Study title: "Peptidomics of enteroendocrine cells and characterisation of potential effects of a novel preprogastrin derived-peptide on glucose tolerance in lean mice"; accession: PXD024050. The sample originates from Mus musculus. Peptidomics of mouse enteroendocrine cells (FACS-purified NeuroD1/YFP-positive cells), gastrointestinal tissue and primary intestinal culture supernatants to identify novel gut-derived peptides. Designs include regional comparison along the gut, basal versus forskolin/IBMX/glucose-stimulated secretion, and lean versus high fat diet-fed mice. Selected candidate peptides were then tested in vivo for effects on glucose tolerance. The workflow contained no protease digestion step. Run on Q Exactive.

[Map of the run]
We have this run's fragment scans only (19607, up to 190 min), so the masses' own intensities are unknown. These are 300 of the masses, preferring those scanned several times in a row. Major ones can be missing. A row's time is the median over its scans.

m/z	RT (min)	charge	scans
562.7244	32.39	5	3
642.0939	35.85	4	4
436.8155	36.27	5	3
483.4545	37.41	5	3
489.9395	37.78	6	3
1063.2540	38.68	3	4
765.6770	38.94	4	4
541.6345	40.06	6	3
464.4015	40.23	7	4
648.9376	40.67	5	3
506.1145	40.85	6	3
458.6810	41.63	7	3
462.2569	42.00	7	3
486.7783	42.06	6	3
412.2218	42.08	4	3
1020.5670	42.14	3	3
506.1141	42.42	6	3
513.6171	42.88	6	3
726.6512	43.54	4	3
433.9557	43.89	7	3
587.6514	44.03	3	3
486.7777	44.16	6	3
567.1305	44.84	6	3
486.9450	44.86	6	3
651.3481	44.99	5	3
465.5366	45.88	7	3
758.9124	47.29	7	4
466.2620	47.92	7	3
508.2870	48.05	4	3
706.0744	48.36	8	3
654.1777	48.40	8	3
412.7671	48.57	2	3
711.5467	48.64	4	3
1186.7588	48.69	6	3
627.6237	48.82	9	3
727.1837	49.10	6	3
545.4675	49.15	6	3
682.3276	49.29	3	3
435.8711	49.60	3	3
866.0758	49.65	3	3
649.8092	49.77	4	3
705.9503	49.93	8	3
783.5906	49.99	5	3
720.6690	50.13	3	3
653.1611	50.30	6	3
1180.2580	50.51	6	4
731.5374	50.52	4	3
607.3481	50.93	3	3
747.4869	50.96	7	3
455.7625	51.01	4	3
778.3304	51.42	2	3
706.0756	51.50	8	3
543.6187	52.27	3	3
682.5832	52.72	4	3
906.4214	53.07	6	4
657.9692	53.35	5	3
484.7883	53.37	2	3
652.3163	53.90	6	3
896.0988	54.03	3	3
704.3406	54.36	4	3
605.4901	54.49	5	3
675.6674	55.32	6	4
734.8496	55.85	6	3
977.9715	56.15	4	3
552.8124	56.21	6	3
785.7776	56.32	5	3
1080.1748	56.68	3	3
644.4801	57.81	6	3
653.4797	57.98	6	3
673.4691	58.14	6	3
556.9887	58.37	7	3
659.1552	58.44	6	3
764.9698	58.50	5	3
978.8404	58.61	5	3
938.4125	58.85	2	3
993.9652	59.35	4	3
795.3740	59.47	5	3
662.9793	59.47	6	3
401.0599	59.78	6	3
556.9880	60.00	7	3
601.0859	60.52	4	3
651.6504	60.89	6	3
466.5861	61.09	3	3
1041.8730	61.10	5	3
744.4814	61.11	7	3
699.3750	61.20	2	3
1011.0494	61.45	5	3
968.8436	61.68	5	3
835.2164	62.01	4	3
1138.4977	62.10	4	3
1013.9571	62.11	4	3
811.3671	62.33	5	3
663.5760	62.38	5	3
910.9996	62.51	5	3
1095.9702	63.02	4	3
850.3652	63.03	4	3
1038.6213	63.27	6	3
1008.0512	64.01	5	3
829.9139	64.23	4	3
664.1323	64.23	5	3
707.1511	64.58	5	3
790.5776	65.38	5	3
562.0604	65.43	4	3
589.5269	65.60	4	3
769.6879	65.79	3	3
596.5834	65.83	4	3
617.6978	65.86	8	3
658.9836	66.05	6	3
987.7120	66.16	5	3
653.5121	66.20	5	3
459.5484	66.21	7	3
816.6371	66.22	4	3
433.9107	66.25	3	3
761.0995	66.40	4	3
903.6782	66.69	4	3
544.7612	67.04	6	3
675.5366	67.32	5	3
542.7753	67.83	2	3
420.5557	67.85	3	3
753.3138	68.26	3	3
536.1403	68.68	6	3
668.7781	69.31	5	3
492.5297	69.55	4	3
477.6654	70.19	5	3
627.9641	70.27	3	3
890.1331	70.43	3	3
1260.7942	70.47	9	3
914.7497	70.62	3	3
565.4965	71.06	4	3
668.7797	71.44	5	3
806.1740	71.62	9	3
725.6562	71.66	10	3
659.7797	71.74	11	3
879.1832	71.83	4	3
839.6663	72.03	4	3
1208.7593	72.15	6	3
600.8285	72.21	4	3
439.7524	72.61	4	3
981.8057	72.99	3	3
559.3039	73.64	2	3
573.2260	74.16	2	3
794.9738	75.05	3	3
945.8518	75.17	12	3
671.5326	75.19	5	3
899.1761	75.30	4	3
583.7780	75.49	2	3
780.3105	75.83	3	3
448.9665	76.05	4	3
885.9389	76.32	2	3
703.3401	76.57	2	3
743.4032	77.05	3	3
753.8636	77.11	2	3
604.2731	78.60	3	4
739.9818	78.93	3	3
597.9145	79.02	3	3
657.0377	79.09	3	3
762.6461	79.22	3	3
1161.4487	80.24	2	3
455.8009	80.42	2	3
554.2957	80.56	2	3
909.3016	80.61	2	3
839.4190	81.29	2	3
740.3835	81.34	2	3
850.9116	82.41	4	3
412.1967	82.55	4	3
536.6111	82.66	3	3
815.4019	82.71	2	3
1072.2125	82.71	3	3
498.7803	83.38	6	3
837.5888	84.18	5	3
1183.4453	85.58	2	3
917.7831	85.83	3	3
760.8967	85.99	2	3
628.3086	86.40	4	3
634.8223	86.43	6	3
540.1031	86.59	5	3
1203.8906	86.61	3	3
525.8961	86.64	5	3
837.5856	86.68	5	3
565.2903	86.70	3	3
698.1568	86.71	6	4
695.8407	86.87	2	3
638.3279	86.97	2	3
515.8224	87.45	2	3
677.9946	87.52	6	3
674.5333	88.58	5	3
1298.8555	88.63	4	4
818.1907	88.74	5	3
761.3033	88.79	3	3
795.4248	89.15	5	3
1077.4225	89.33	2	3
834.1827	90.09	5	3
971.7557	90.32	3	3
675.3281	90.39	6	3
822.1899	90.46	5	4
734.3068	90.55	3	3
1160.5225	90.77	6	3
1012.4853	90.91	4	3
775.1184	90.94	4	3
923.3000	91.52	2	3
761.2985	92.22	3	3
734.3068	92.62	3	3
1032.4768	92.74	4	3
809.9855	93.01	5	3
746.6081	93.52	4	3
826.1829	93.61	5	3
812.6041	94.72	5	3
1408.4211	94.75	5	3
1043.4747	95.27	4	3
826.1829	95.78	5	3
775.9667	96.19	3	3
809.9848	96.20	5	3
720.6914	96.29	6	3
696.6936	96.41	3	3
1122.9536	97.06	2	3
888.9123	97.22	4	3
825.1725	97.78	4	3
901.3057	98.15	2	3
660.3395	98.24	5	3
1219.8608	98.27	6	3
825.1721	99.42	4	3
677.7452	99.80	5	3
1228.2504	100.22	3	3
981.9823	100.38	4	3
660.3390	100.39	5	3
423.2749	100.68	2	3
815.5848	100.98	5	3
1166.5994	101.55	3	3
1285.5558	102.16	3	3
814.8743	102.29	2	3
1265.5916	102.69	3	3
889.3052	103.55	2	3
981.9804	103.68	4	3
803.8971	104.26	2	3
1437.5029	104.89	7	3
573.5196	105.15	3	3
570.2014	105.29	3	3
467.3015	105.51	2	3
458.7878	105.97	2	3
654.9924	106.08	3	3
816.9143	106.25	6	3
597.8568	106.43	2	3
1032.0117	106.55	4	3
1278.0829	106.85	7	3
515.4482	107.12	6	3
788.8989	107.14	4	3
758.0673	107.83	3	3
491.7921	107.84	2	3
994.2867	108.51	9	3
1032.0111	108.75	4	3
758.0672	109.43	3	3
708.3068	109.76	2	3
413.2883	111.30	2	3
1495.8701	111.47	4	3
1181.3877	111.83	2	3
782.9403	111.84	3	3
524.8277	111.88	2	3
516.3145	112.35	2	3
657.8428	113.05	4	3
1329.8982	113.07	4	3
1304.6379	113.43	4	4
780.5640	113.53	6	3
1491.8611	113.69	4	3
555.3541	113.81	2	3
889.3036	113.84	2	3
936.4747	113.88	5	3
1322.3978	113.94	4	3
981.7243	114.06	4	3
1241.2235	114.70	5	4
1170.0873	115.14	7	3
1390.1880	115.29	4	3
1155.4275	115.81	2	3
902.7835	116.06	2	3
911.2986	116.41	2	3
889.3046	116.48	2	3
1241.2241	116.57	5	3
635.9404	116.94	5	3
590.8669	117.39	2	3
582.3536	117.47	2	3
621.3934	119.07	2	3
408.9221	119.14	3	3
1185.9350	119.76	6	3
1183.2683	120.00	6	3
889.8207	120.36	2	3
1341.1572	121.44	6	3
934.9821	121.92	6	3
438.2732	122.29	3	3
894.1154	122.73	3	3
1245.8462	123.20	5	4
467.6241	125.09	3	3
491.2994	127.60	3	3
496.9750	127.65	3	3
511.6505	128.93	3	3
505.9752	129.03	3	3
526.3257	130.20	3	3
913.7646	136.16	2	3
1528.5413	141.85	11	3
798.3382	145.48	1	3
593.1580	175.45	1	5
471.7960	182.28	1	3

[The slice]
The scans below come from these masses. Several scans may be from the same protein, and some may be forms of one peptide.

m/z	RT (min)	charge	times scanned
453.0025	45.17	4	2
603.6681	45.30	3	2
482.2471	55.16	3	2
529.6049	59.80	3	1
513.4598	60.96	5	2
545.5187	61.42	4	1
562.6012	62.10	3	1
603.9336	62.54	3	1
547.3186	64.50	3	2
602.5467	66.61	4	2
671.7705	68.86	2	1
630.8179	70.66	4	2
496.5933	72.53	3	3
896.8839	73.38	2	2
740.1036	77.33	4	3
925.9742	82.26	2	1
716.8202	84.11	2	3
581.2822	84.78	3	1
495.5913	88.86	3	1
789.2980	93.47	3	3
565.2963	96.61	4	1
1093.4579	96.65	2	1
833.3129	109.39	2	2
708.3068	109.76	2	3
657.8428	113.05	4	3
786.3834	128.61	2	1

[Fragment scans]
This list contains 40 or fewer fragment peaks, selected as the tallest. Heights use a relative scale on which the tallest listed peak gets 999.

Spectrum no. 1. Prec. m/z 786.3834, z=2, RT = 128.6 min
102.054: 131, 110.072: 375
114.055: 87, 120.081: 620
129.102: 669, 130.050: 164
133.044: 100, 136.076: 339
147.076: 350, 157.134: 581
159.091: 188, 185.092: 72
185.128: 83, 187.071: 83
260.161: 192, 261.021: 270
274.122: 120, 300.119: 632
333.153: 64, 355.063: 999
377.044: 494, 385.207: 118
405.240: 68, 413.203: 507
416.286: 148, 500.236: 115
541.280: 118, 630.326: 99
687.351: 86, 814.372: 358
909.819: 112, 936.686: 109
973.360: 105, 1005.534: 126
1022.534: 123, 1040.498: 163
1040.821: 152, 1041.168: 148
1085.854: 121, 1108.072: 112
Peptide candidates:
#1 [+42.0106]-AADISQWAGPLC[+57.0215]LQ (confidence 99%)
Source protein: Phosphatidylethanolamine-binding protein 1 (Pebp1, P70296)
Identified fragments: 300.119 [b3]; 413.203 [b4]; 814.372 [b7]; 147.076 [y1]; 260.161 [y2]; 159.091 [Imm-W]; 130.050 [y1-NH3]; 385.207 [a4]; 500.236 [b5]; 133.044 [Imm-C(cam)]; 630.326 [y5]; 114.055 [b1]; 687.351 [y6]; 185.092 [b2]

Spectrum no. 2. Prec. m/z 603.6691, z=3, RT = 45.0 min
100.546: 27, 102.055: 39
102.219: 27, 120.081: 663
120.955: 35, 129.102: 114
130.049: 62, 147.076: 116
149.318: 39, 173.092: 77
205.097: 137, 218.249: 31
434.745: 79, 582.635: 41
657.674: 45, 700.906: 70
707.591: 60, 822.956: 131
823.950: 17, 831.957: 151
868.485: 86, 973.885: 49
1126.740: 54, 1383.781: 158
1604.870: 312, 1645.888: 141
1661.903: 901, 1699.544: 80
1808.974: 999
Peptide candidates:
#1 FGGFTGARKSARKLANQ (confidence 90%)
Source protein: Prepronociceptin (Pnoc, Q64387)
Identified fragments: 1808.974 [precursor]; 1661.903 [y16]; 120.081 [Imm-F]; 1604.870 [y15]; 1383.781 [y13-NH3]; 831.957 [b16++]; 1645.888 [b16-NH3]; 205.097 [b2]; 822.956 [b16-H2O++]; 147.076 [y1]; 700.906 [y13++]; 130.049 [y1-NH3]

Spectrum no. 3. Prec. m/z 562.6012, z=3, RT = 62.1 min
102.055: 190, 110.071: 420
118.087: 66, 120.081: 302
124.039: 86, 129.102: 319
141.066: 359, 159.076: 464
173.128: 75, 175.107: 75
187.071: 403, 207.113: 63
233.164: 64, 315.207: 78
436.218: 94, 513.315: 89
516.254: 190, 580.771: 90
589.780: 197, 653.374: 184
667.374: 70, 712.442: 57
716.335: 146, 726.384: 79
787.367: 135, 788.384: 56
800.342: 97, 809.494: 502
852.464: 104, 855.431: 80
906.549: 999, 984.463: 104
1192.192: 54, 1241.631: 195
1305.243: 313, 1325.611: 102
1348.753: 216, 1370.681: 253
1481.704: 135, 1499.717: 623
Peptide candidates:
#1 GEEEARQVAAEHGFGV (confidence 99%)
Source protein: Neuroendocrine convertase 2 (Pcsk2, P21661)
Identified fragments: 1499.717 [y14]; 159.076 [a2]; 110.071 [Imm-H]; 187.071 [b2]; 120.081 [Imm-F]; 1370.681 [y13]; 1241.631 [y12]; 102.055 [Imm-E]; 516.254 [y5]; 716.335 [y7]; 787.367 [y8]; 1481.704 [y14-H2O]; 800.342 [b7]; 175.107 [y2]; 118.087 [y1]

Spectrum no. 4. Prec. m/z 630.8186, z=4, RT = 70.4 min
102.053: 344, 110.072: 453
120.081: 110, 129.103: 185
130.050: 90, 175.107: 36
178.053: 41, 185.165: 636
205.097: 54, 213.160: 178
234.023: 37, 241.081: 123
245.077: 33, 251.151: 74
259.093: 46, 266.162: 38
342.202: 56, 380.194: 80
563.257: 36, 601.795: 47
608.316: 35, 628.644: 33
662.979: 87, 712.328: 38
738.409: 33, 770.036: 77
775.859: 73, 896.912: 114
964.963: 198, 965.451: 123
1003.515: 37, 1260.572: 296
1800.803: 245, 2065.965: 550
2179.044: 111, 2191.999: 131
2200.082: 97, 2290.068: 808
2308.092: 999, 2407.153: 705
Peptide candidates:
#1 LVELHKDGEEEARQVAAEHGFGV (confidence 90%)
Source protein: Neuroendocrine convertase 2 (Pcsk2, P21661)
Identified fragments: 2308.092 [y21]; 2290.068 [y21-H2O]; 2407.153 [y22]; 185.165 [a2]; 2065.965 [y19]; 110.072 [Imm-H]; 1800.803 [y17]; 964.963 [y18++]; 213.160 [b2]; 241.081 [int EE-H2O]; 2179.044 [y20]; 120.081 [Imm-F]; 380.194 [int ELH]; 770.036 [y21+++]; 251.151 [int LH]; 342.202 [b3]; 205.097 [int GF]; 259.093 [int EE]; 266.162 [int HK]; 1003.515 [b9-H2O]; 175.107 [y2]

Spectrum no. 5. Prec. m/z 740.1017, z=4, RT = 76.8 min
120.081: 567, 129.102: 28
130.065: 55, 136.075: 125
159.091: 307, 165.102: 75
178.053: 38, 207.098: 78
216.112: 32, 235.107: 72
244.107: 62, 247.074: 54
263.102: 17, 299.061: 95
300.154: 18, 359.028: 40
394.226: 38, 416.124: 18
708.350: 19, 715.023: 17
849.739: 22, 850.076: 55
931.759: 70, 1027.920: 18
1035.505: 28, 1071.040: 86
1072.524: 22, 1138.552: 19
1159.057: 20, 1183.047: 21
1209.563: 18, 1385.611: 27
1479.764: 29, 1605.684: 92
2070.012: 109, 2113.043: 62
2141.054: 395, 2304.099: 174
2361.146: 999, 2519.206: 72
Peptide candidates:
#1 IADLSKKQRPRMEEEEEAYGWMDF-[-0.9840] (confidence 90%)
Source protein: Gastrin (Gast, P48757)
Identified fragments: 2361.146 [b20]; 120.081 [Imm-F]; 2141.054 [b18]; 159.091 [Imm-W]; 2304.099 [b19]; 136.075 [Imm-Y]; 2070.012 [b17]; 1071.040 [b18++]; 165.102 [y1]; 235.107 [int AY]; 931.759 [b23+++]; 244.107 [int GW]; 2113.043 [a18]; 850.076 [b21+++ iso1]; 247.074 [int MD]; 216.112 [int GW-CO]; 1035.505 [b17++]; 849.739 [b21+++]; 300.154 [b3]

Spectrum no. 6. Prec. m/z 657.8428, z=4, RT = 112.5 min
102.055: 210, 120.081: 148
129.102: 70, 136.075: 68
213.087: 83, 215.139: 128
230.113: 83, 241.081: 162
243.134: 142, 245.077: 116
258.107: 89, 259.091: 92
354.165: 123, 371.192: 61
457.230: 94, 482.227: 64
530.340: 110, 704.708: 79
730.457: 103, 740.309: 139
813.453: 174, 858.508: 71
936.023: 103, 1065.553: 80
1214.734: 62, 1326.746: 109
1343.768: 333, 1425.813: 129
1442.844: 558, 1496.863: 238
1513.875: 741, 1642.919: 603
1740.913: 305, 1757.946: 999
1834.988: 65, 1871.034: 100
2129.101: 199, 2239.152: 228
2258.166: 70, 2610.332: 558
Peptide candidates:
#1 QELEEELDEAVERSLQSILRKN (confidence 99%)
Source protein: Neuroendocrine convertase 2 (Pcsk2, P21661)
Identified fragments: 1757.946 [y15]; 1513.875 [y13]; 1642.919 [y14]; 1442.844 [y12]; 1343.768 [y11]; 1740.913 [y15-NH3]; 1496.863 [y13-NH3]; 102.055 [Imm-E]; 2129.101 [y18]; 813.453 [y14-NH3++]; 241.081 [b2-NH3]; 243.134 [int EL]; 740.309 [b6-H2O]; 1425.813 [y12-NH3]; 215.139 [int EL-CO]; 354.165 [b3-NH3]; 245.077 [int DE]; 530.340 [y4]; 1326.746 [y11-NH3]; 936.023 [y16++]; 730.457 [y6]; 1871.034 [y16]; 259.091 [int EE]; 258.107 [b2]; 230.113 [a2]; 858.508 [y7]; 2258.166 [y19]; 482.227 [b4-H2O]; 1214.734 [y10]; 371.192 [b3]

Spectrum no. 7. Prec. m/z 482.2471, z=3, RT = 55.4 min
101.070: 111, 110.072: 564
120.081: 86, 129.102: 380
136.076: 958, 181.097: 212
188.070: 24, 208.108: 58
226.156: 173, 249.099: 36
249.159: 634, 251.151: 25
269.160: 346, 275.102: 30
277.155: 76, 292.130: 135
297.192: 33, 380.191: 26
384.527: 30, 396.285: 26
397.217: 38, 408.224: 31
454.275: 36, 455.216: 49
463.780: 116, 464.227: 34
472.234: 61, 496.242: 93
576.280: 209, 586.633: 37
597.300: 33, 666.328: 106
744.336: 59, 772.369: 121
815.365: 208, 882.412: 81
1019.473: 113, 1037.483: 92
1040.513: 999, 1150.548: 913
Peptide candidates:
#1 LYQPKASEMQHL (confidence 99%)
Source protein: Prepronociceptin (Pnoc, Q64387)
Identified fragments: 1040.513 [y9]; 136.076 [Imm-Y]; 1150.548 [y10-H2O]; 249.159 [a2]; 110.072 [Imm-H]; 269.160 [y2]; 576.280 [y10-NH3++]; 815.365 [y7]; 226.156 [int PK]; 292.130 [int YQ]; 101.070 [Imm-Q]; 666.328 [y11++]; 277.155 [b2]; 472.234 [y8++]; 744.336 [y6]; 397.217 [y3]; 297.192 [int PKA]; 380.191 [y3-NH3]; 251.151 [y2-H2O]

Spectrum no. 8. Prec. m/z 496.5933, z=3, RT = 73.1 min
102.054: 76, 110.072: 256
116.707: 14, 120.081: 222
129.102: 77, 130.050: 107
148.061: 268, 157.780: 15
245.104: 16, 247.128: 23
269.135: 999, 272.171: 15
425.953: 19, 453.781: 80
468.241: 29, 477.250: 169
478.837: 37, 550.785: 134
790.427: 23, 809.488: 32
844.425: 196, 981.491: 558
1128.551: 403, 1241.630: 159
Peptide candidates:
#1 ERPVFTNHFLVE (confidence 90%)
Source protein: Neuroendocrine convertase 2 (Pcsk2, P21661)
Identified fragments: 981.491 [b8]; 1128.551 [b9]; 148.061 [y1]; 110.072 [Imm-H]; 120.081 [Imm-F]; 844.425 [b7]; 1241.630 [b10]; 130.050 [y1-H2O]; 102.054 [a1]; 247.128 [y2]

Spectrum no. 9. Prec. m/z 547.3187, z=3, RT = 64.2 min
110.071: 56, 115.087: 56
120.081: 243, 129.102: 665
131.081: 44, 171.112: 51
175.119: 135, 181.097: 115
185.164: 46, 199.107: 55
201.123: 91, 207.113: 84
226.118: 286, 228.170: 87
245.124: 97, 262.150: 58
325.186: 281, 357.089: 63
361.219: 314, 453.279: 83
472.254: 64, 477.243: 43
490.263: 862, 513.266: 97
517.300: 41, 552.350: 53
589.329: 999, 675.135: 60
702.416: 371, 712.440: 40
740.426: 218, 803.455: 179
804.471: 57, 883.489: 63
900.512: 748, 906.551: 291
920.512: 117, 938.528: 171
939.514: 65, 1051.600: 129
Peptide candidates:
#1 KVPQVSTPTLVEVSR (confidence 99%)
Source protein: Albumin (ALB, P02769, Bos taurus), a common contaminant
Identified fragments: 589.329 [y5]; 490.263 [y4]; 900.512 [y8]; 702.416 [y6]; 361.219 [y3]; 226.118 [int PQ]; 325.186 [int VPQ]; 740.426 [b7]; 803.455 [y7]; 938.528 [b9]; 175.119 [y1]; 1051.600 [b10]; 920.512 [b9-H2O]; 181.097 [int TP-H2O]; 513.266 [int PQVST]; 245.124 [y2-NH3]; 228.170 [b2]; 453.279 [b4]; 472.254 [y4-H2O]; 883.489 [y8-NH3]; 262.150 [y2]; 199.107 [int TP]; 552.350 [b5]; 171.112 [int TP-CO]; 517.300 [b10-H2O++]

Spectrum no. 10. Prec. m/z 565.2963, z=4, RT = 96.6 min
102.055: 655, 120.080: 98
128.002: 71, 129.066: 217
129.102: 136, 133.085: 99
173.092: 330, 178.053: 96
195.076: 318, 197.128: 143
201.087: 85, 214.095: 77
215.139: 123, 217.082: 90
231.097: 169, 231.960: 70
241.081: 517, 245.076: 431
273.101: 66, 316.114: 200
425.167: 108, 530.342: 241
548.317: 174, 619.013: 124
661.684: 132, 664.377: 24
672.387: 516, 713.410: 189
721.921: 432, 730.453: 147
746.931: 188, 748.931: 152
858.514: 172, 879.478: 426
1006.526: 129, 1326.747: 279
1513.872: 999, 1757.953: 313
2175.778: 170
Relative to scan 6, this peptide measures about 370.19 Da lighter. The peaks in common include scan 6's y4, y6, y7, y13 and y15.
Peptide candidates:
#1 EEELDEAVERSLQSILRKN (confidence 90%)
Source protein: Neuroendocrine convertase 2 (Pcsk2, P21661)
Identified fragments: 1513.872 [y13]; 102.055 [a1]; 241.081 [b2-H2O]; 672.387 [y11++]; 721.921 [y12++]; 245.076 [int DE]; 879.478 [y15++]; 173.092 [int EA-CO]; 1757.953 [y15]; 1326.747 [y11-NH3]; 530.342 [y4]; 316.114 [int DEA]; 713.410 [y12-NH3++]; 548.317 [y14+++]; 858.514 [y7]; 231.097 [a2]; 748.931 [y13-NH3++]; 730.453 [y6]; 217.082 [int DE-CO]; 201.087 [int EA]

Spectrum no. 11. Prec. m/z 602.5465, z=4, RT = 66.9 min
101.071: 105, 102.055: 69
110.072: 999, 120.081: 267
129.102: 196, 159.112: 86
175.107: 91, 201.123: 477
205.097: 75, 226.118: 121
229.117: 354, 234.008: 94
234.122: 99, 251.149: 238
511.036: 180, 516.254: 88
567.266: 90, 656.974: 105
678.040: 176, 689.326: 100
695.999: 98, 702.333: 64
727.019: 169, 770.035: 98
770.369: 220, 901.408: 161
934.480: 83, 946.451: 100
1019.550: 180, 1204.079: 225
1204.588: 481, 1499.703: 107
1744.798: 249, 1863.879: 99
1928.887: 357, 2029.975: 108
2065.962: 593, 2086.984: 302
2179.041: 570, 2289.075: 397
Compared with scan 4, this peptide measures about 113.09 Da lighter. The peaks in common include that scan's y2, y19, y20 and y21+++. Shifted by that mass: that scan's b3 to 229.117 (b2 here).
Peptide candidates:
#1 VELHKDGEEEARQVAAEHGFGV (confidence 90%)
Source protein: Neuroendocrine convertase 2 (Pcsk2, P21661)
Identified fragments: 110.072 [Imm-H]; 2065.962 [y19]; 2179.041 [y20]; 1204.588 [precursor++ iso1]; 201.123 [a2]; 1928.887 [y18]; 229.117 [b2]; 120.081 [Imm-F]; 251.149 [int LH]; 1204.079 [precursor++]; 770.369 [y21+++ iso1]; 727.019 [y20+++]; 1499.703 [y14]; 101.071 [Imm-Q]; 946.451 [b17++]; 689.326 [y19+++]; 770.035 [y21+++]; 695.999 [b19+++]; 175.107 [y2]; 516.254 [y5]; 205.097 [int GF]; 102.055 [Imm-E]

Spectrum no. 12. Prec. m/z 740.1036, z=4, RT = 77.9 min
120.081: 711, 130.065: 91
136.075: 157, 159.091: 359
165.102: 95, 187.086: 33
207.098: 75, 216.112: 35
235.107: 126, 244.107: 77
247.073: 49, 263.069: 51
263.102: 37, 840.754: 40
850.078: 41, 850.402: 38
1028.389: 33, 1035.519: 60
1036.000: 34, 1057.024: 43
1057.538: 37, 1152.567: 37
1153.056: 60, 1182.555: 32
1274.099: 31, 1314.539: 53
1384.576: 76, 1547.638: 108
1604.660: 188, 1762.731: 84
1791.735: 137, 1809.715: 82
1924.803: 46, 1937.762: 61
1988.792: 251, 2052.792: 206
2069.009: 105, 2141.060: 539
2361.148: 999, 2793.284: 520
Same precursor as scan 5. Shared peaks include that scan's b17++, b18, b20 and y1.
Peptide candidates:
#1 IADLSKKQRPRMEEEEEAYGWMDF-[-0.9840] (confidence 90%)
Source protein: Gastrin (Gast, P48757)
Identified fragments: 2361.148 [b20]; 120.081 [Imm-F]; 2141.060 [b18]; 2793.284 [b23]; 159.091 [Imm-W]; 136.075 [Imm-Y]; 235.107 [int AY]; 165.102 [y1]; 244.107 [int GW]; 1035.519 [b17++]; 247.073 [int MD]; 1152.567 [b19++]; 216.112 [int GW-CO]; 1274.099 [b21++]

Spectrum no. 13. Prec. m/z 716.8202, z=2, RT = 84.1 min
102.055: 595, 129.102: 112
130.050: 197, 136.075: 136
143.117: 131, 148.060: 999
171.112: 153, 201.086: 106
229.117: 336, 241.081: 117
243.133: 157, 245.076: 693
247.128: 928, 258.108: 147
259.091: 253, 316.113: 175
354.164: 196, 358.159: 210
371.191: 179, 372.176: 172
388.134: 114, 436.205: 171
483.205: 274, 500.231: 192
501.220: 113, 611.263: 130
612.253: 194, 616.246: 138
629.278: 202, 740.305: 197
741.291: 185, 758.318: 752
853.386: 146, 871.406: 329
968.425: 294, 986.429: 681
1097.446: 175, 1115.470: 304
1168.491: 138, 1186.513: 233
Against scan 6, the neutral mass is about 1195.72 Da lighter. The peaks in common include that scan's b2 and b3. Shifted by that mass: that scan's y12 to 247.128 (y2 here).
Peptide candidates:
#1 QELEEELDEAVE (confidence 99%)
Source protein: Neuroendocrine convertase 2 (Pcsk2, P21661)
Identified fragments: 148.060 [y1]; 247.128 [y2]; 758.318 [b6]; 245.076 [int DE]; 986.429 [b8]; 102.055 [Imm-E]; 229.117 [y2-H2O]; 871.406 [b7]; 1115.470 [b9]; 968.425 [b8-H2O]; 483.205 [b4-NH3]; 259.091 [int EE]; 1186.513 [b10]; 358.159 [int ELD]; 629.278 [b5]; 740.305 [b6-H2O]; 130.050 [y1-H2O]; 354.164 [b3-NH3]; 612.253 [b5-NH3]; 500.231 [b4]; 741.291 [b6-NH3]; 371.191 [b3]; 316.113 [int DEA]; 372.176 [int ELE]; 243.133 [int EL]; 171.112 [int AV]; 258.108 [b2]; 853.386 [b7-H2O]; 1168.491 [b10-H2O]; 143.117 [int AV-CO]; 611.263 [b5-H2O]; 241.081 [b2-NH3]; 388.134 [int EEE]; 501.220 [int ELEE]; 201.086 [int EA]

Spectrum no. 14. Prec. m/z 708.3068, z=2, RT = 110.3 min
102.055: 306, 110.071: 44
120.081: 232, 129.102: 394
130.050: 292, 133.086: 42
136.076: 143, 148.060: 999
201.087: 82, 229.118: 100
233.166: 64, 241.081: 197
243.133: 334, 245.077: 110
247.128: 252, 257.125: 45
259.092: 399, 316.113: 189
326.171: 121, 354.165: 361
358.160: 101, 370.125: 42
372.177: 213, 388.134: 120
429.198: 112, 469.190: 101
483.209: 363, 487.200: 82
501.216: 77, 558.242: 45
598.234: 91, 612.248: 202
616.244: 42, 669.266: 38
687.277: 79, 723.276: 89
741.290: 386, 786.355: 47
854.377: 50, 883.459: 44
Against scan 13, the neutral mass is about 17.03 Da lighter. The peaks in common include that scan's y1 and y2. Shifted by that mass: scan 13's b2 to 241.081, b3 to 354.165, b4 to 483.209, b5 to 612.248, b6 to 741.290.
Peptide candidates:
#1 [-17.0265]-QELEEELDEAVE (confidence 99%)
Source protein: Neuroendocrine convertase 2 (Pcsk2, P21661)
Identified fragments: 148.060 [y1]; 259.092 [int EE]; 741.290 [b6]; 483.209 [b4]; 354.165 [b3]; 243.133 [int EL]; 102.055 [Imm-E]; 130.050 [y1-H2O]; 247.128 [y2]; 372.177 [int ELE]; 612.248 [b5]; 241.081 [b2]; 316.113 [int DEA]; 326.171 [a3]; 388.134 [int EEE]; 429.198 [y4-H2O]; 245.077 [int DE]; 358.160 [int ELD]; 229.118 [y2-H2O]; 723.276 [b6-H2O]; 487.200 [int EELD]; 201.087 [int EA]; 501.216 [int ELEE]; 854.377 [b7]; 786.355 [y7-H2O]; 370.125 [int EEE-H2O]

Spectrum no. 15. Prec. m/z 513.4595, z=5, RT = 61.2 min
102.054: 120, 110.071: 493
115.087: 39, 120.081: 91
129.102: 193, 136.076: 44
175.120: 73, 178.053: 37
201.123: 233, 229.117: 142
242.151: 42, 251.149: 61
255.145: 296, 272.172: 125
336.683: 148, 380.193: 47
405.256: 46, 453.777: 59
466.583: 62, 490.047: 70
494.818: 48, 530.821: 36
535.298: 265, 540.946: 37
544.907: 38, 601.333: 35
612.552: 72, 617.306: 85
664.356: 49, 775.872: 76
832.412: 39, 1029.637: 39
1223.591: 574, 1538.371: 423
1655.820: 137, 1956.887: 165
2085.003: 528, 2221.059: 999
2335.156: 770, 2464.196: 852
Relative to scan 11, the neutral mass is about 156.10 Da heavier. Shared peaks include scan 11's b2. Moved by the same mass: that scan's y14 to 1655.820 (y15 here), y18 to 2085.003 (y19 here), y20 to 2335.156 (y21 here).
Peptide candidates:
#1 VELHKDGEEEARQVAAEHGFGVR (confidence 90%)
Source protein: Neuroendocrine convertase 2 (Pcsk2, P21661)
Identified fragments: 2464.196 [y22]; 2335.156 [y21]; 1223.591 [y22-H2O++]; 2085.003 [y19]; 110.071 [Imm-H]; 535.298 [y5]; 201.123 [a2]; 1956.887 [y18]; 336.683 [y6++]; 229.117 [b2]; 1655.820 [y15]; 102.054 [Imm-E]; 120.081 [Imm-F]; 175.120 [y1]; 466.583 [y13+++]; 251.149 [int LH]; 380.193 [int ELH]; 242.151 [int VAA]; 540.946 [b14+++]

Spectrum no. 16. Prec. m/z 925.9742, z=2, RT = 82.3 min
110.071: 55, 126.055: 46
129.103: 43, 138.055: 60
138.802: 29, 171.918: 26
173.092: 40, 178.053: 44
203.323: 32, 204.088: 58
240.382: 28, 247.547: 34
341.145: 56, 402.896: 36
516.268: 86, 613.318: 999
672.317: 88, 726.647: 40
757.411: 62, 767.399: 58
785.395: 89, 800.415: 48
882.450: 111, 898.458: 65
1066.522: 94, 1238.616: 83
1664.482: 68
Peptide candidates:
#1 EVEKDAIPENLPPLTAD (confidence 90%)
Source protein: Albumin (ALB, P02769, Bos taurus), a common contaminant
Identified fragments: 613.318 [y6]; 882.450 [b8]; 1066.522 [y10]; 785.395 [b7]; 672.317 [b6]; 516.268 [y5]; 1238.616 [b11]; 767.399 [b7-H2O]; 341.145 [int PEN]; 173.092 [int TA]

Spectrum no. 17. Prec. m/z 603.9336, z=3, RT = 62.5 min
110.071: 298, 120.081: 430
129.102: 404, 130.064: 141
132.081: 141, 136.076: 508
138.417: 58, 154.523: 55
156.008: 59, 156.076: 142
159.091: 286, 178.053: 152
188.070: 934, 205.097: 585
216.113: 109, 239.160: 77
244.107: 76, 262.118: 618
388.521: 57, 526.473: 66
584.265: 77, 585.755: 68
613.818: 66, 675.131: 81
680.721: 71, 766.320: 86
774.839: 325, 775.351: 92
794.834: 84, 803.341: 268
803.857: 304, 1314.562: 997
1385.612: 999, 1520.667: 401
Peptide candidates:
#1 QRPRMEEEEEAYGW (confidence 90%)
Source protein: Gastrin (Gast, P48757)
Identified fragments: 1385.612 [b11]; 1314.562 [b10]; 262.118 [y2]; 205.097 [y1]; 136.076 [Imm-Y]; 774.839 [b12++]; 159.091 [Imm-W]; 803.341 [b13++]; 766.320 [b12-NH3++]; 794.834 [b13-NH3++]; 584.265 [b9-H2O++]; 244.107 [y2-H2O]

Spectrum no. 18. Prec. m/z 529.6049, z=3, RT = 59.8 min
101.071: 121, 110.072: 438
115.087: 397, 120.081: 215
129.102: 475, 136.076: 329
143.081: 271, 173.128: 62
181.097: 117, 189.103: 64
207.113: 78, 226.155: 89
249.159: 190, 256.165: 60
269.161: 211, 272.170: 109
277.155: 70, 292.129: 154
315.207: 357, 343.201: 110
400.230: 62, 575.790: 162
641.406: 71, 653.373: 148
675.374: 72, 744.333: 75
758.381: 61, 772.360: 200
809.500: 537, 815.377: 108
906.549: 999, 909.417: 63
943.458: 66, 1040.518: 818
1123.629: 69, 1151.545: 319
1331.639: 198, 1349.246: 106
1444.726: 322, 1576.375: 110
Relative to scan 7, this peptide measures about 142.07 Da heavier. The peaks in common include scan 7's y2, y6, y7 and y9.
Peptide candidates:
#1 AALYQPKASEMQHL (confidence 99%)
Source protein: Prepronociceptin (Pnoc, Q64387)
Identified fragments: 1040.518 [y9]; 110.072 [Imm-H]; 115.087 [a2]; 136.076 [Imm-Y]; 1444.726 [y12]; 1151.545 [y10-NH3]; 143.081 [b2]; 269.161 [y2]; 1331.639 [y11]; 249.159 [int LY-CO]; 575.790 [y10-H2O++]; 292.129 [int YQ]; 101.071 [Imm-Q]; 815.377 [y7]; 226.155 [int PK]; 744.333 [y6]; 277.155 [int LY]; 943.458 [y8]; 758.381 [y13++]; 256.165 [b3]

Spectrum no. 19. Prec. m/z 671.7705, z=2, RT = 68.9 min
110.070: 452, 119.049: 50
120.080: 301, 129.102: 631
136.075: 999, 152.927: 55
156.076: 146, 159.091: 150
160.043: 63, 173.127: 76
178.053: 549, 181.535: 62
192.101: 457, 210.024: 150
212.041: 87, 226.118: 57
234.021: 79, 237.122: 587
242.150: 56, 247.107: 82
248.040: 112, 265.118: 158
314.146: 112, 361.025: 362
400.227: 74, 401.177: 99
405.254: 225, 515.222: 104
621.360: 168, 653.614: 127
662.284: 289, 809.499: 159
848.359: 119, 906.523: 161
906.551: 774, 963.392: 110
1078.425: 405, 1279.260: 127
Peptide candidates:
#1 YTDDWFNSHGT (confidence 99%)
Source protein: Neuroendocrine convertase 2 (Pcsk2, P21661)
Identified fragments: 136.075 [Imm-Y]; 237.122 [a2]; 110.070 [Imm-H]; 1078.425 [y9]; 120.080 [Imm-F]; 662.284 [y6]; 265.118 [b2]; 159.091 [Imm-W]; 848.359 [y7]; 314.146 [y3]; 963.392 [y8]; 515.222 [y5]; 401.177 [y4]; 247.107 [b2-H2O]

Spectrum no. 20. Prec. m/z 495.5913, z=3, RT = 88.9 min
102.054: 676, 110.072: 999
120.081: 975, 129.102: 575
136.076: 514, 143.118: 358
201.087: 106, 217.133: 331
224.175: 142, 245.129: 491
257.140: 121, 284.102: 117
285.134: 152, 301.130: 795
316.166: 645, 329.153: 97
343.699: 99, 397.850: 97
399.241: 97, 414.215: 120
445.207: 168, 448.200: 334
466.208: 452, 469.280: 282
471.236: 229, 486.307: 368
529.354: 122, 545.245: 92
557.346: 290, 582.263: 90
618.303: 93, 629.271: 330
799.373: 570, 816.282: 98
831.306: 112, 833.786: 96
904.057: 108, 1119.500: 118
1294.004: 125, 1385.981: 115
Peptide candidates:
#1 KLPFAEGLYHFY (confidence 99%)
Source protein: Neuroendocrine convertase 2 (Pcsk2, P21661)
Identified fragments: 110.072 [Imm-H]; 120.081 [Imm-F]; 301.130 [int YH]; 102.054 [Imm-E]; 316.166 [int PFA]; 799.373 [y6]; 136.076 [Imm-Y]; 245.129 [int PF]; 466.208 [y3]; 486.307 [b4]; 448.200 [y3-H2O]; 217.133 [int PF-CO]; 629.271 [y4]; 557.346 [b5]; 469.280 [b4-NH3]; 471.236 [int GLYH]; 445.207 [int PFAE]; 285.134 [int HF]; 224.175 [b2-H2O]; 257.140 [int HF-CO]; 414.215 [int LYH]; 201.087 [int AE]; 343.699 [b6++]; 329.153 [y2]

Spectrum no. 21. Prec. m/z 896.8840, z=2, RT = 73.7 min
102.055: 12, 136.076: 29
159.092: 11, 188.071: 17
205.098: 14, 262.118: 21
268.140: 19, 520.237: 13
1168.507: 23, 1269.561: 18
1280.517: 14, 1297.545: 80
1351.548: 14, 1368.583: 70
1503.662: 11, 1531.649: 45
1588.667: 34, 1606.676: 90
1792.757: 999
Against scan 17, this peptide measures about 17.03 Da lighter. Recurring here: scan 17's y1 and y2. Moved by the same mass: that scan's b10 to 1297.545, b11 to 1368.583.
Peptide candidates:
#1 [-17.0265]-QRPRMEEEEEAYGW (confidence 99%)
Source protein: Gastrin (Gast, P48757)
Identified fragments: 1792.757 [precursor]; 1297.545 [b10]; 1368.583 [b11]; 1531.649 [b12]; 1588.667 [b13]; 136.076 [Imm-Y]; 1168.507 [b9]; 262.118 [y2]; 268.140 [b2]; 1269.561 [a10]; 205.098 [y1]; 1280.517 [b10-NH3]; 1351.548 [b11-NH3]; 520.237 [b8++]; 102.055 [Imm-E]; 159.092 [Imm-W]; 1503.662 [a12]

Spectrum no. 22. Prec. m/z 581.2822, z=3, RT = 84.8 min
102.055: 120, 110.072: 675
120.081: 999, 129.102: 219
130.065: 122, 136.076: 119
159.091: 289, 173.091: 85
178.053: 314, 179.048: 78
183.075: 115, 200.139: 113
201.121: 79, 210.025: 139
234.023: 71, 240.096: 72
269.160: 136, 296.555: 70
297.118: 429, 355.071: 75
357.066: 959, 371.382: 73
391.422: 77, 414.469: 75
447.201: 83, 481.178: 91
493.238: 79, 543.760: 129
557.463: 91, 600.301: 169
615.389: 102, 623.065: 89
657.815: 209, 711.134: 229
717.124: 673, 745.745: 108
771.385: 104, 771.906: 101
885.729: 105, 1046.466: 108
Peptide candidates:
#1 EANLDLTWRDMQHL (confidence 90%)
Source protein: Neuroendocrine convertase 2 (Pcsk2, P21661)
Identified fragments: 110.072 [Imm-H]; 297.118 [b3-H2O]; 159.091 [Imm-W]; 657.815 [y10++]; 600.301 [y9++]; 269.160 [y2]; 543.760 [y8++]; 102.055 [a1]; 183.075 [b2-H2O]; 771.385 [y12++]; 173.091 [a2]; 493.238 [y7++]

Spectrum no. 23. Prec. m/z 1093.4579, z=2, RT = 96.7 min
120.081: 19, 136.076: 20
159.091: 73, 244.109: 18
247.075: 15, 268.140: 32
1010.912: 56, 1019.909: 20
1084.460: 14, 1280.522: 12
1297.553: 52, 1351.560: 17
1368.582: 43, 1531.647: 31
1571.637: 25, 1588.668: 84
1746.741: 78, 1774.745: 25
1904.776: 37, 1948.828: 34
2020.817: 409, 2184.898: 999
Compared with scan 21, this peptide measures about 393.15 Da heavier. The peaks in common include scan 21's b2, b10, b11, b12 and b13.
Peptide candidates:
#1 [-17.0265]-QRPRMEEEEEAYGWMDF (confidence 90%)
Source protein: Gastrin (Gast, P48757)
Identified fragments: 2020.817 [b16]; 1588.668 [b13]; 159.091 [Imm-W]; 1010.912 [b16++]; 1297.553 [b10]; 1368.582 [b11]; 268.140 [b2]; 1531.647 [b12]; 1571.637 [b13-NH3]; 1774.745 [b14]; 136.076 [Imm-Y]; 120.081 [Imm-F]; 244.109 [int GW]; 1351.560 [b11-NH3]; 247.075 [int MD]; 1280.522 [b10-NH3]

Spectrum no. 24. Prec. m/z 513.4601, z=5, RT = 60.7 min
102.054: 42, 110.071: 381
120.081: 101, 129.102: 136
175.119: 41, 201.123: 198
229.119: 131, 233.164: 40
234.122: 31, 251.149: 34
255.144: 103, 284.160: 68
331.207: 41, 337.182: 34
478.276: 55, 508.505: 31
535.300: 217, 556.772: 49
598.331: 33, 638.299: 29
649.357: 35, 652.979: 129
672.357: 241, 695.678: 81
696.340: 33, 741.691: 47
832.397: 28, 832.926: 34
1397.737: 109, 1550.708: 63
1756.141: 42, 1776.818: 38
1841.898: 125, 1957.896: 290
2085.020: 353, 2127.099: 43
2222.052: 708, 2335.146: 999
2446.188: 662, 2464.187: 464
The same precursor as scan 15. Shared peaks include scan 15's b2, y1, y5, y19, y21 and y22.
Peptide candidates:
#1 VELHKDGEEEARQVAAEHGFGVR (confidence 99%)
Source protein: Neuroendocrine convertase 2 (Pcsk2, P21661)
Identified fragments: 2335.146 [y21]; 2222.052 [y20]; 2446.188 [y22-H2O]; 2464.187 [y22]; 110.071 [Imm-H]; 2085.020 [y19]; 672.357 [y6]; 535.300 [y5]; 201.123 [a2]; 229.119 [b2]; 652.979 [y18+++]; 1841.898 [y17]; 1397.737 [y13]; 120.081 [Imm-F]; 695.678 [y19+++]; 478.276 [y4]; 102.054 [Imm-E]; 331.207 [y3]; 175.119 [y1]; 251.149 [int LH]

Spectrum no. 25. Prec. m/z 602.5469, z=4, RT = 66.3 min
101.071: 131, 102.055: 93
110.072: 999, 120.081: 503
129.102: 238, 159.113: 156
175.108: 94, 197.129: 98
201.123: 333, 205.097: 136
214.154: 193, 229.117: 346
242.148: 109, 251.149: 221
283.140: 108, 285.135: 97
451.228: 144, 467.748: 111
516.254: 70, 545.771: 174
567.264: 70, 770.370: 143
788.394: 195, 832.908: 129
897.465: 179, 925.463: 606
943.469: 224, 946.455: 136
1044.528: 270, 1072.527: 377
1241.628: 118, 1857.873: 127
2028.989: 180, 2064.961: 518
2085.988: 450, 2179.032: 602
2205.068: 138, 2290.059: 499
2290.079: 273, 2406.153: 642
Same precursor as scan 11. Shared peaks include that scan's b2, b17++, y2, y5 and y20.
Peptide candidates:
#1 VELHKDGEEEARQVAAEHGFGV (confidence 90%)
Source protein: Neuroendocrine convertase 2 (Pcsk2, P21661)
Identified fragments: 110.072 [Imm-H]; 2179.032 [y20]; 120.081 [Imm-F]; 2085.988 [b19]; 229.117 [b2]; 201.123 [a2]; 2290.079 [b21]; 251.149 [int LH]; 2028.989 [b18]; 205.097 [int GF]; 946.455 [b17++]; 101.071 [Imm-Q]; 1241.628 [y12]; 242.148 [int VAA]; 175.108 [y2]; 102.055 [Imm-E]; 516.254 [y5]

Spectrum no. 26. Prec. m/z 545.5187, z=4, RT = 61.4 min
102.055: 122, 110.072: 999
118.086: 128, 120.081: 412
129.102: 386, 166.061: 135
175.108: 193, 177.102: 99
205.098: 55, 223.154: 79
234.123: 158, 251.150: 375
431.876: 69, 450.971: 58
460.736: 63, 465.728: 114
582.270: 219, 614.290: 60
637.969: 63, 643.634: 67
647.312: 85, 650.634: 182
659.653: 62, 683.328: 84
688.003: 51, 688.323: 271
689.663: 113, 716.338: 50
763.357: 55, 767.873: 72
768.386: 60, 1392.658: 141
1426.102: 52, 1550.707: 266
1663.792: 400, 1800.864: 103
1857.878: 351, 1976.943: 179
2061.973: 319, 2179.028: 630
Against scan 25, this peptide measures about 228.11 Da lighter. The peaks in common include scan 25's y2. Shifted by that mass: scan 25's b18 to 1800.864 (b16 here), b19 to 1857.878 (b17 here), b21 to 2061.973 (b19 here).
Peptide candidates:
#1 LHKDGEEEARQVAAEHGFGV (confidence 90%)
Source protein: Neuroendocrine convertase 2 (Pcsk2, P21661)
Identified fragments: 110.072 [Imm-H]; 120.081 [Imm-F]; 1663.792 [b15]; 251.150 [b2]; 1857.878 [b17]; 2061.973 [b19]; 688.323 [b12-NH3++]; 175.108 [y2]; 118.086 [y1]; 102.055 [Imm-E]; 1800.864 [b16]; 177.102 [int GF-CO]; 647.312 [b11++]; 223.154 [a2]; 767.873 [b14++]; 431.876 [b11+++]; 643.634 [y18+++]; 205.098 [int GF]; 688.003 [b19+++]; 716.338 [y7]

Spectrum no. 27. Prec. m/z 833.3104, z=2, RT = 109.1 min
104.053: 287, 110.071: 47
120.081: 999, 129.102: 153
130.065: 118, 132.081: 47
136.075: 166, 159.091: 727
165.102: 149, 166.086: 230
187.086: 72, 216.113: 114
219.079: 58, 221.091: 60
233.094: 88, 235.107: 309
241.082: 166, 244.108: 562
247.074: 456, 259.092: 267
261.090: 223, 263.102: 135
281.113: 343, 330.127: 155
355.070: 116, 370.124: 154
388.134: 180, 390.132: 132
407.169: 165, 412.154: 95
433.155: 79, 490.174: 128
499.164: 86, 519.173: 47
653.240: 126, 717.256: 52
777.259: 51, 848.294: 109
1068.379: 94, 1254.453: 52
Compared with scan 23, this peptide measures about 520.30 Da lighter. Shifted by that mass: that scan's b10 to 777.259 (b6 here), b11 to 848.294 (b7 here), b13 to 1068.379 (b9 here), b14 to 1254.453 (b10 here).
Peptide candidates:
#1 MEEEEEAYGWMDF (confidence 99%)
Source protein: Gastrin (Gast, P48757)
Identified fragments: 120.081 [Imm-F]; 159.091 [Imm-W]; 244.108 [int GW]; 247.074 [int MD]; 281.113 [y2]; 235.107 [int AY]; 104.053 [Imm-M]; 259.092 [int EE]; 166.086 [y1]; 261.090 [b2]; 388.134 [int EEE]; 241.082 [int EE-H2O]; 136.075 [Imm-Y]; 407.169 [int YGW]; 330.127 [int EEA]; 370.124 [int EEE-H2O]; 263.102 [y2-H2O]; 390.132 [b3]; 490.174 [int GWMD]; 216.113 [int GW-CO]; 848.294 [b7]; 412.154 [y3]; 1068.379 [b9]; 233.094 [a2]; 433.155 [int WMD]; 221.091 [int YG]; 219.079 [int MD-CO]; 1254.453 [b10]; 777.259 [b6]; 519.173 [b4]

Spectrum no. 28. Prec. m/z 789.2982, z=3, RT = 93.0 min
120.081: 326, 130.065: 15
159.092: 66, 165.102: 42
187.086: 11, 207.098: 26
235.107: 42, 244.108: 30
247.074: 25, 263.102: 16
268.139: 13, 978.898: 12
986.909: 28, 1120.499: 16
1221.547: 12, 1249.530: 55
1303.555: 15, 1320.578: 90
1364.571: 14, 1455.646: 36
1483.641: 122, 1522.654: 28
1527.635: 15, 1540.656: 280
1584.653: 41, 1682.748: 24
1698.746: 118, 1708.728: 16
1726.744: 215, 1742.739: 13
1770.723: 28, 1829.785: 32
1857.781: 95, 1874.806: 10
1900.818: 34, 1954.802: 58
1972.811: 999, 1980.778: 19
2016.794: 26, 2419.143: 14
Peptide candidates: unknown

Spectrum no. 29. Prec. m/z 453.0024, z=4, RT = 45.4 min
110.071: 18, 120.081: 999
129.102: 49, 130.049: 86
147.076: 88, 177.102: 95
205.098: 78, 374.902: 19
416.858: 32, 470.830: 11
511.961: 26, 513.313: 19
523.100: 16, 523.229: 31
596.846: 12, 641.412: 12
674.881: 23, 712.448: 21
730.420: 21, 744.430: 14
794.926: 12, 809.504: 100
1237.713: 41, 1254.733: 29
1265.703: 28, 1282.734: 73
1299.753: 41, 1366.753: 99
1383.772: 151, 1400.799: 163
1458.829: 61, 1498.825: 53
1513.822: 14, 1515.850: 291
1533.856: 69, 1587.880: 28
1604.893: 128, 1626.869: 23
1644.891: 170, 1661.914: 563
The same neutral mass as scan 2, at another charge and at about the same time. The peaks in common include scan 2's b2, y1, y15 and y16.
Peptide candidates:
#1 FGGFTGARKSARKLANQ (confidence 90%)
Source protein: Prepronociceptin (Pnoc, Q64387)
Identified fragments: 120.081 [Imm-F]; 1661.914 [y16]; 1644.891 [b16-H2O]; 1400.799 [y13]; 1383.772 [y13-NH3]; 1604.893 [y15]; 177.102 [a2]; 147.076 [y1]; 130.049 [y1-NH3]; 205.098 [b2]; 1282.734 [y12-NH3]; 1299.753 [y12]; 1587.880 [y15-NH3]; 730.420 [b14-H2O++]

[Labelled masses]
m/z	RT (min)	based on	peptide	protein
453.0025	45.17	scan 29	FGGFTGARKSARKLANQ	Pnoc
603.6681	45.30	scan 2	FGGFTGARKSARKLANQ	Pnoc
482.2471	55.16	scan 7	LYQPKASEMQHL	Pnoc
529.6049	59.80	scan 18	AALYQPKASEMQHL	Pnoc
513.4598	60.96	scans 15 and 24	VELHKDGEEEARQVAAEHGFGVR	Pcsk2
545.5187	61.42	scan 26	LHKDGEEEARQVAAEHGFGV	Pcsk2
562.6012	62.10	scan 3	GEEEARQVAAEHGFGV	Pcsk2
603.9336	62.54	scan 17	QRPRMEEEEEAYGW	Gast
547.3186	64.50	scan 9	KVPQVSTPTLVEVSR	ALB of Bos taurus, a contaminant
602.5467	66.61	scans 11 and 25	VELHKDGEEEARQVAAEHGFGV	Pcsk2
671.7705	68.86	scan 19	YTDDWFNSHGT	Pcsk2
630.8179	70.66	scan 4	LVELHKDGEEEARQVAAEHGFGV	Pcsk2
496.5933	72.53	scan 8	ERPVFTNHFLVE	Pcsk2
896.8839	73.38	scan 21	[-17.0265]-QRPRMEEEEEAYGW	Gast
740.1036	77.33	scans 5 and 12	IADLSKKQRPRMEEEEEAYGWMDF-[-0.9840]	Gast
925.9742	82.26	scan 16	EVEKDAIPENLPPLTAD	ALB of Bos taurus, a contaminant
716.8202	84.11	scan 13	QELEEELDEAVE	Pcsk2
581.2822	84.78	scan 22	EANLDLTWRDMQHL	Pcsk2
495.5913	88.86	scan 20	KLPFAEGLYHFY	Pcsk2
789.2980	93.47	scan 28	unlabelled	-
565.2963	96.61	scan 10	EEELDEAVERSLQSILRKN	Pcsk2
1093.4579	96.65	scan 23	[-17.0265]-QRPRMEEEEEAYGWMDF	Gast
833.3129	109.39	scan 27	MEEEEEAYGWMDF	Gast
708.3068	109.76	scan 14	[-17.0265]-QELEEELDEAVE	Pcsk2
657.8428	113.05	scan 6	QELEEELDEAVERSLQSILRKN	Pcsk2
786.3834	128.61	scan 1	[+42.0106]-AADISQWAGPLC[+57.0215]LQ	Pebp1

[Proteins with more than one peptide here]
- Scans 2, 7, 18 and 29: 3 peptides of Prepronociceptin (Pnoc, Q64387). These scans cover residues 82-95 and 141-157 of its 187 residues.
- Scans 3, 4, 6, 8, 10, 11, 13, 14, 15, 19, 20, 22, 24, 25 and 26: 12 peptides of Neuroendocrine convertase 2 (Pcsk2, P21661). These scans cover residues 25-69, 199-209, 398-411 and 616-637 of its 637 residues.
- Scans 5, 12, 17, 21, 23 and 27: 4 peptides of Gastrin (Gast, P48757). These scans cover residues 69-92 of its 101 residues.
- Scans 9 and 16: 2 peptides of Albumin (ALB, P02769, Bos taurus), a common contaminant. These scans cover residues 315-331 and 437-451 of its 607 residues.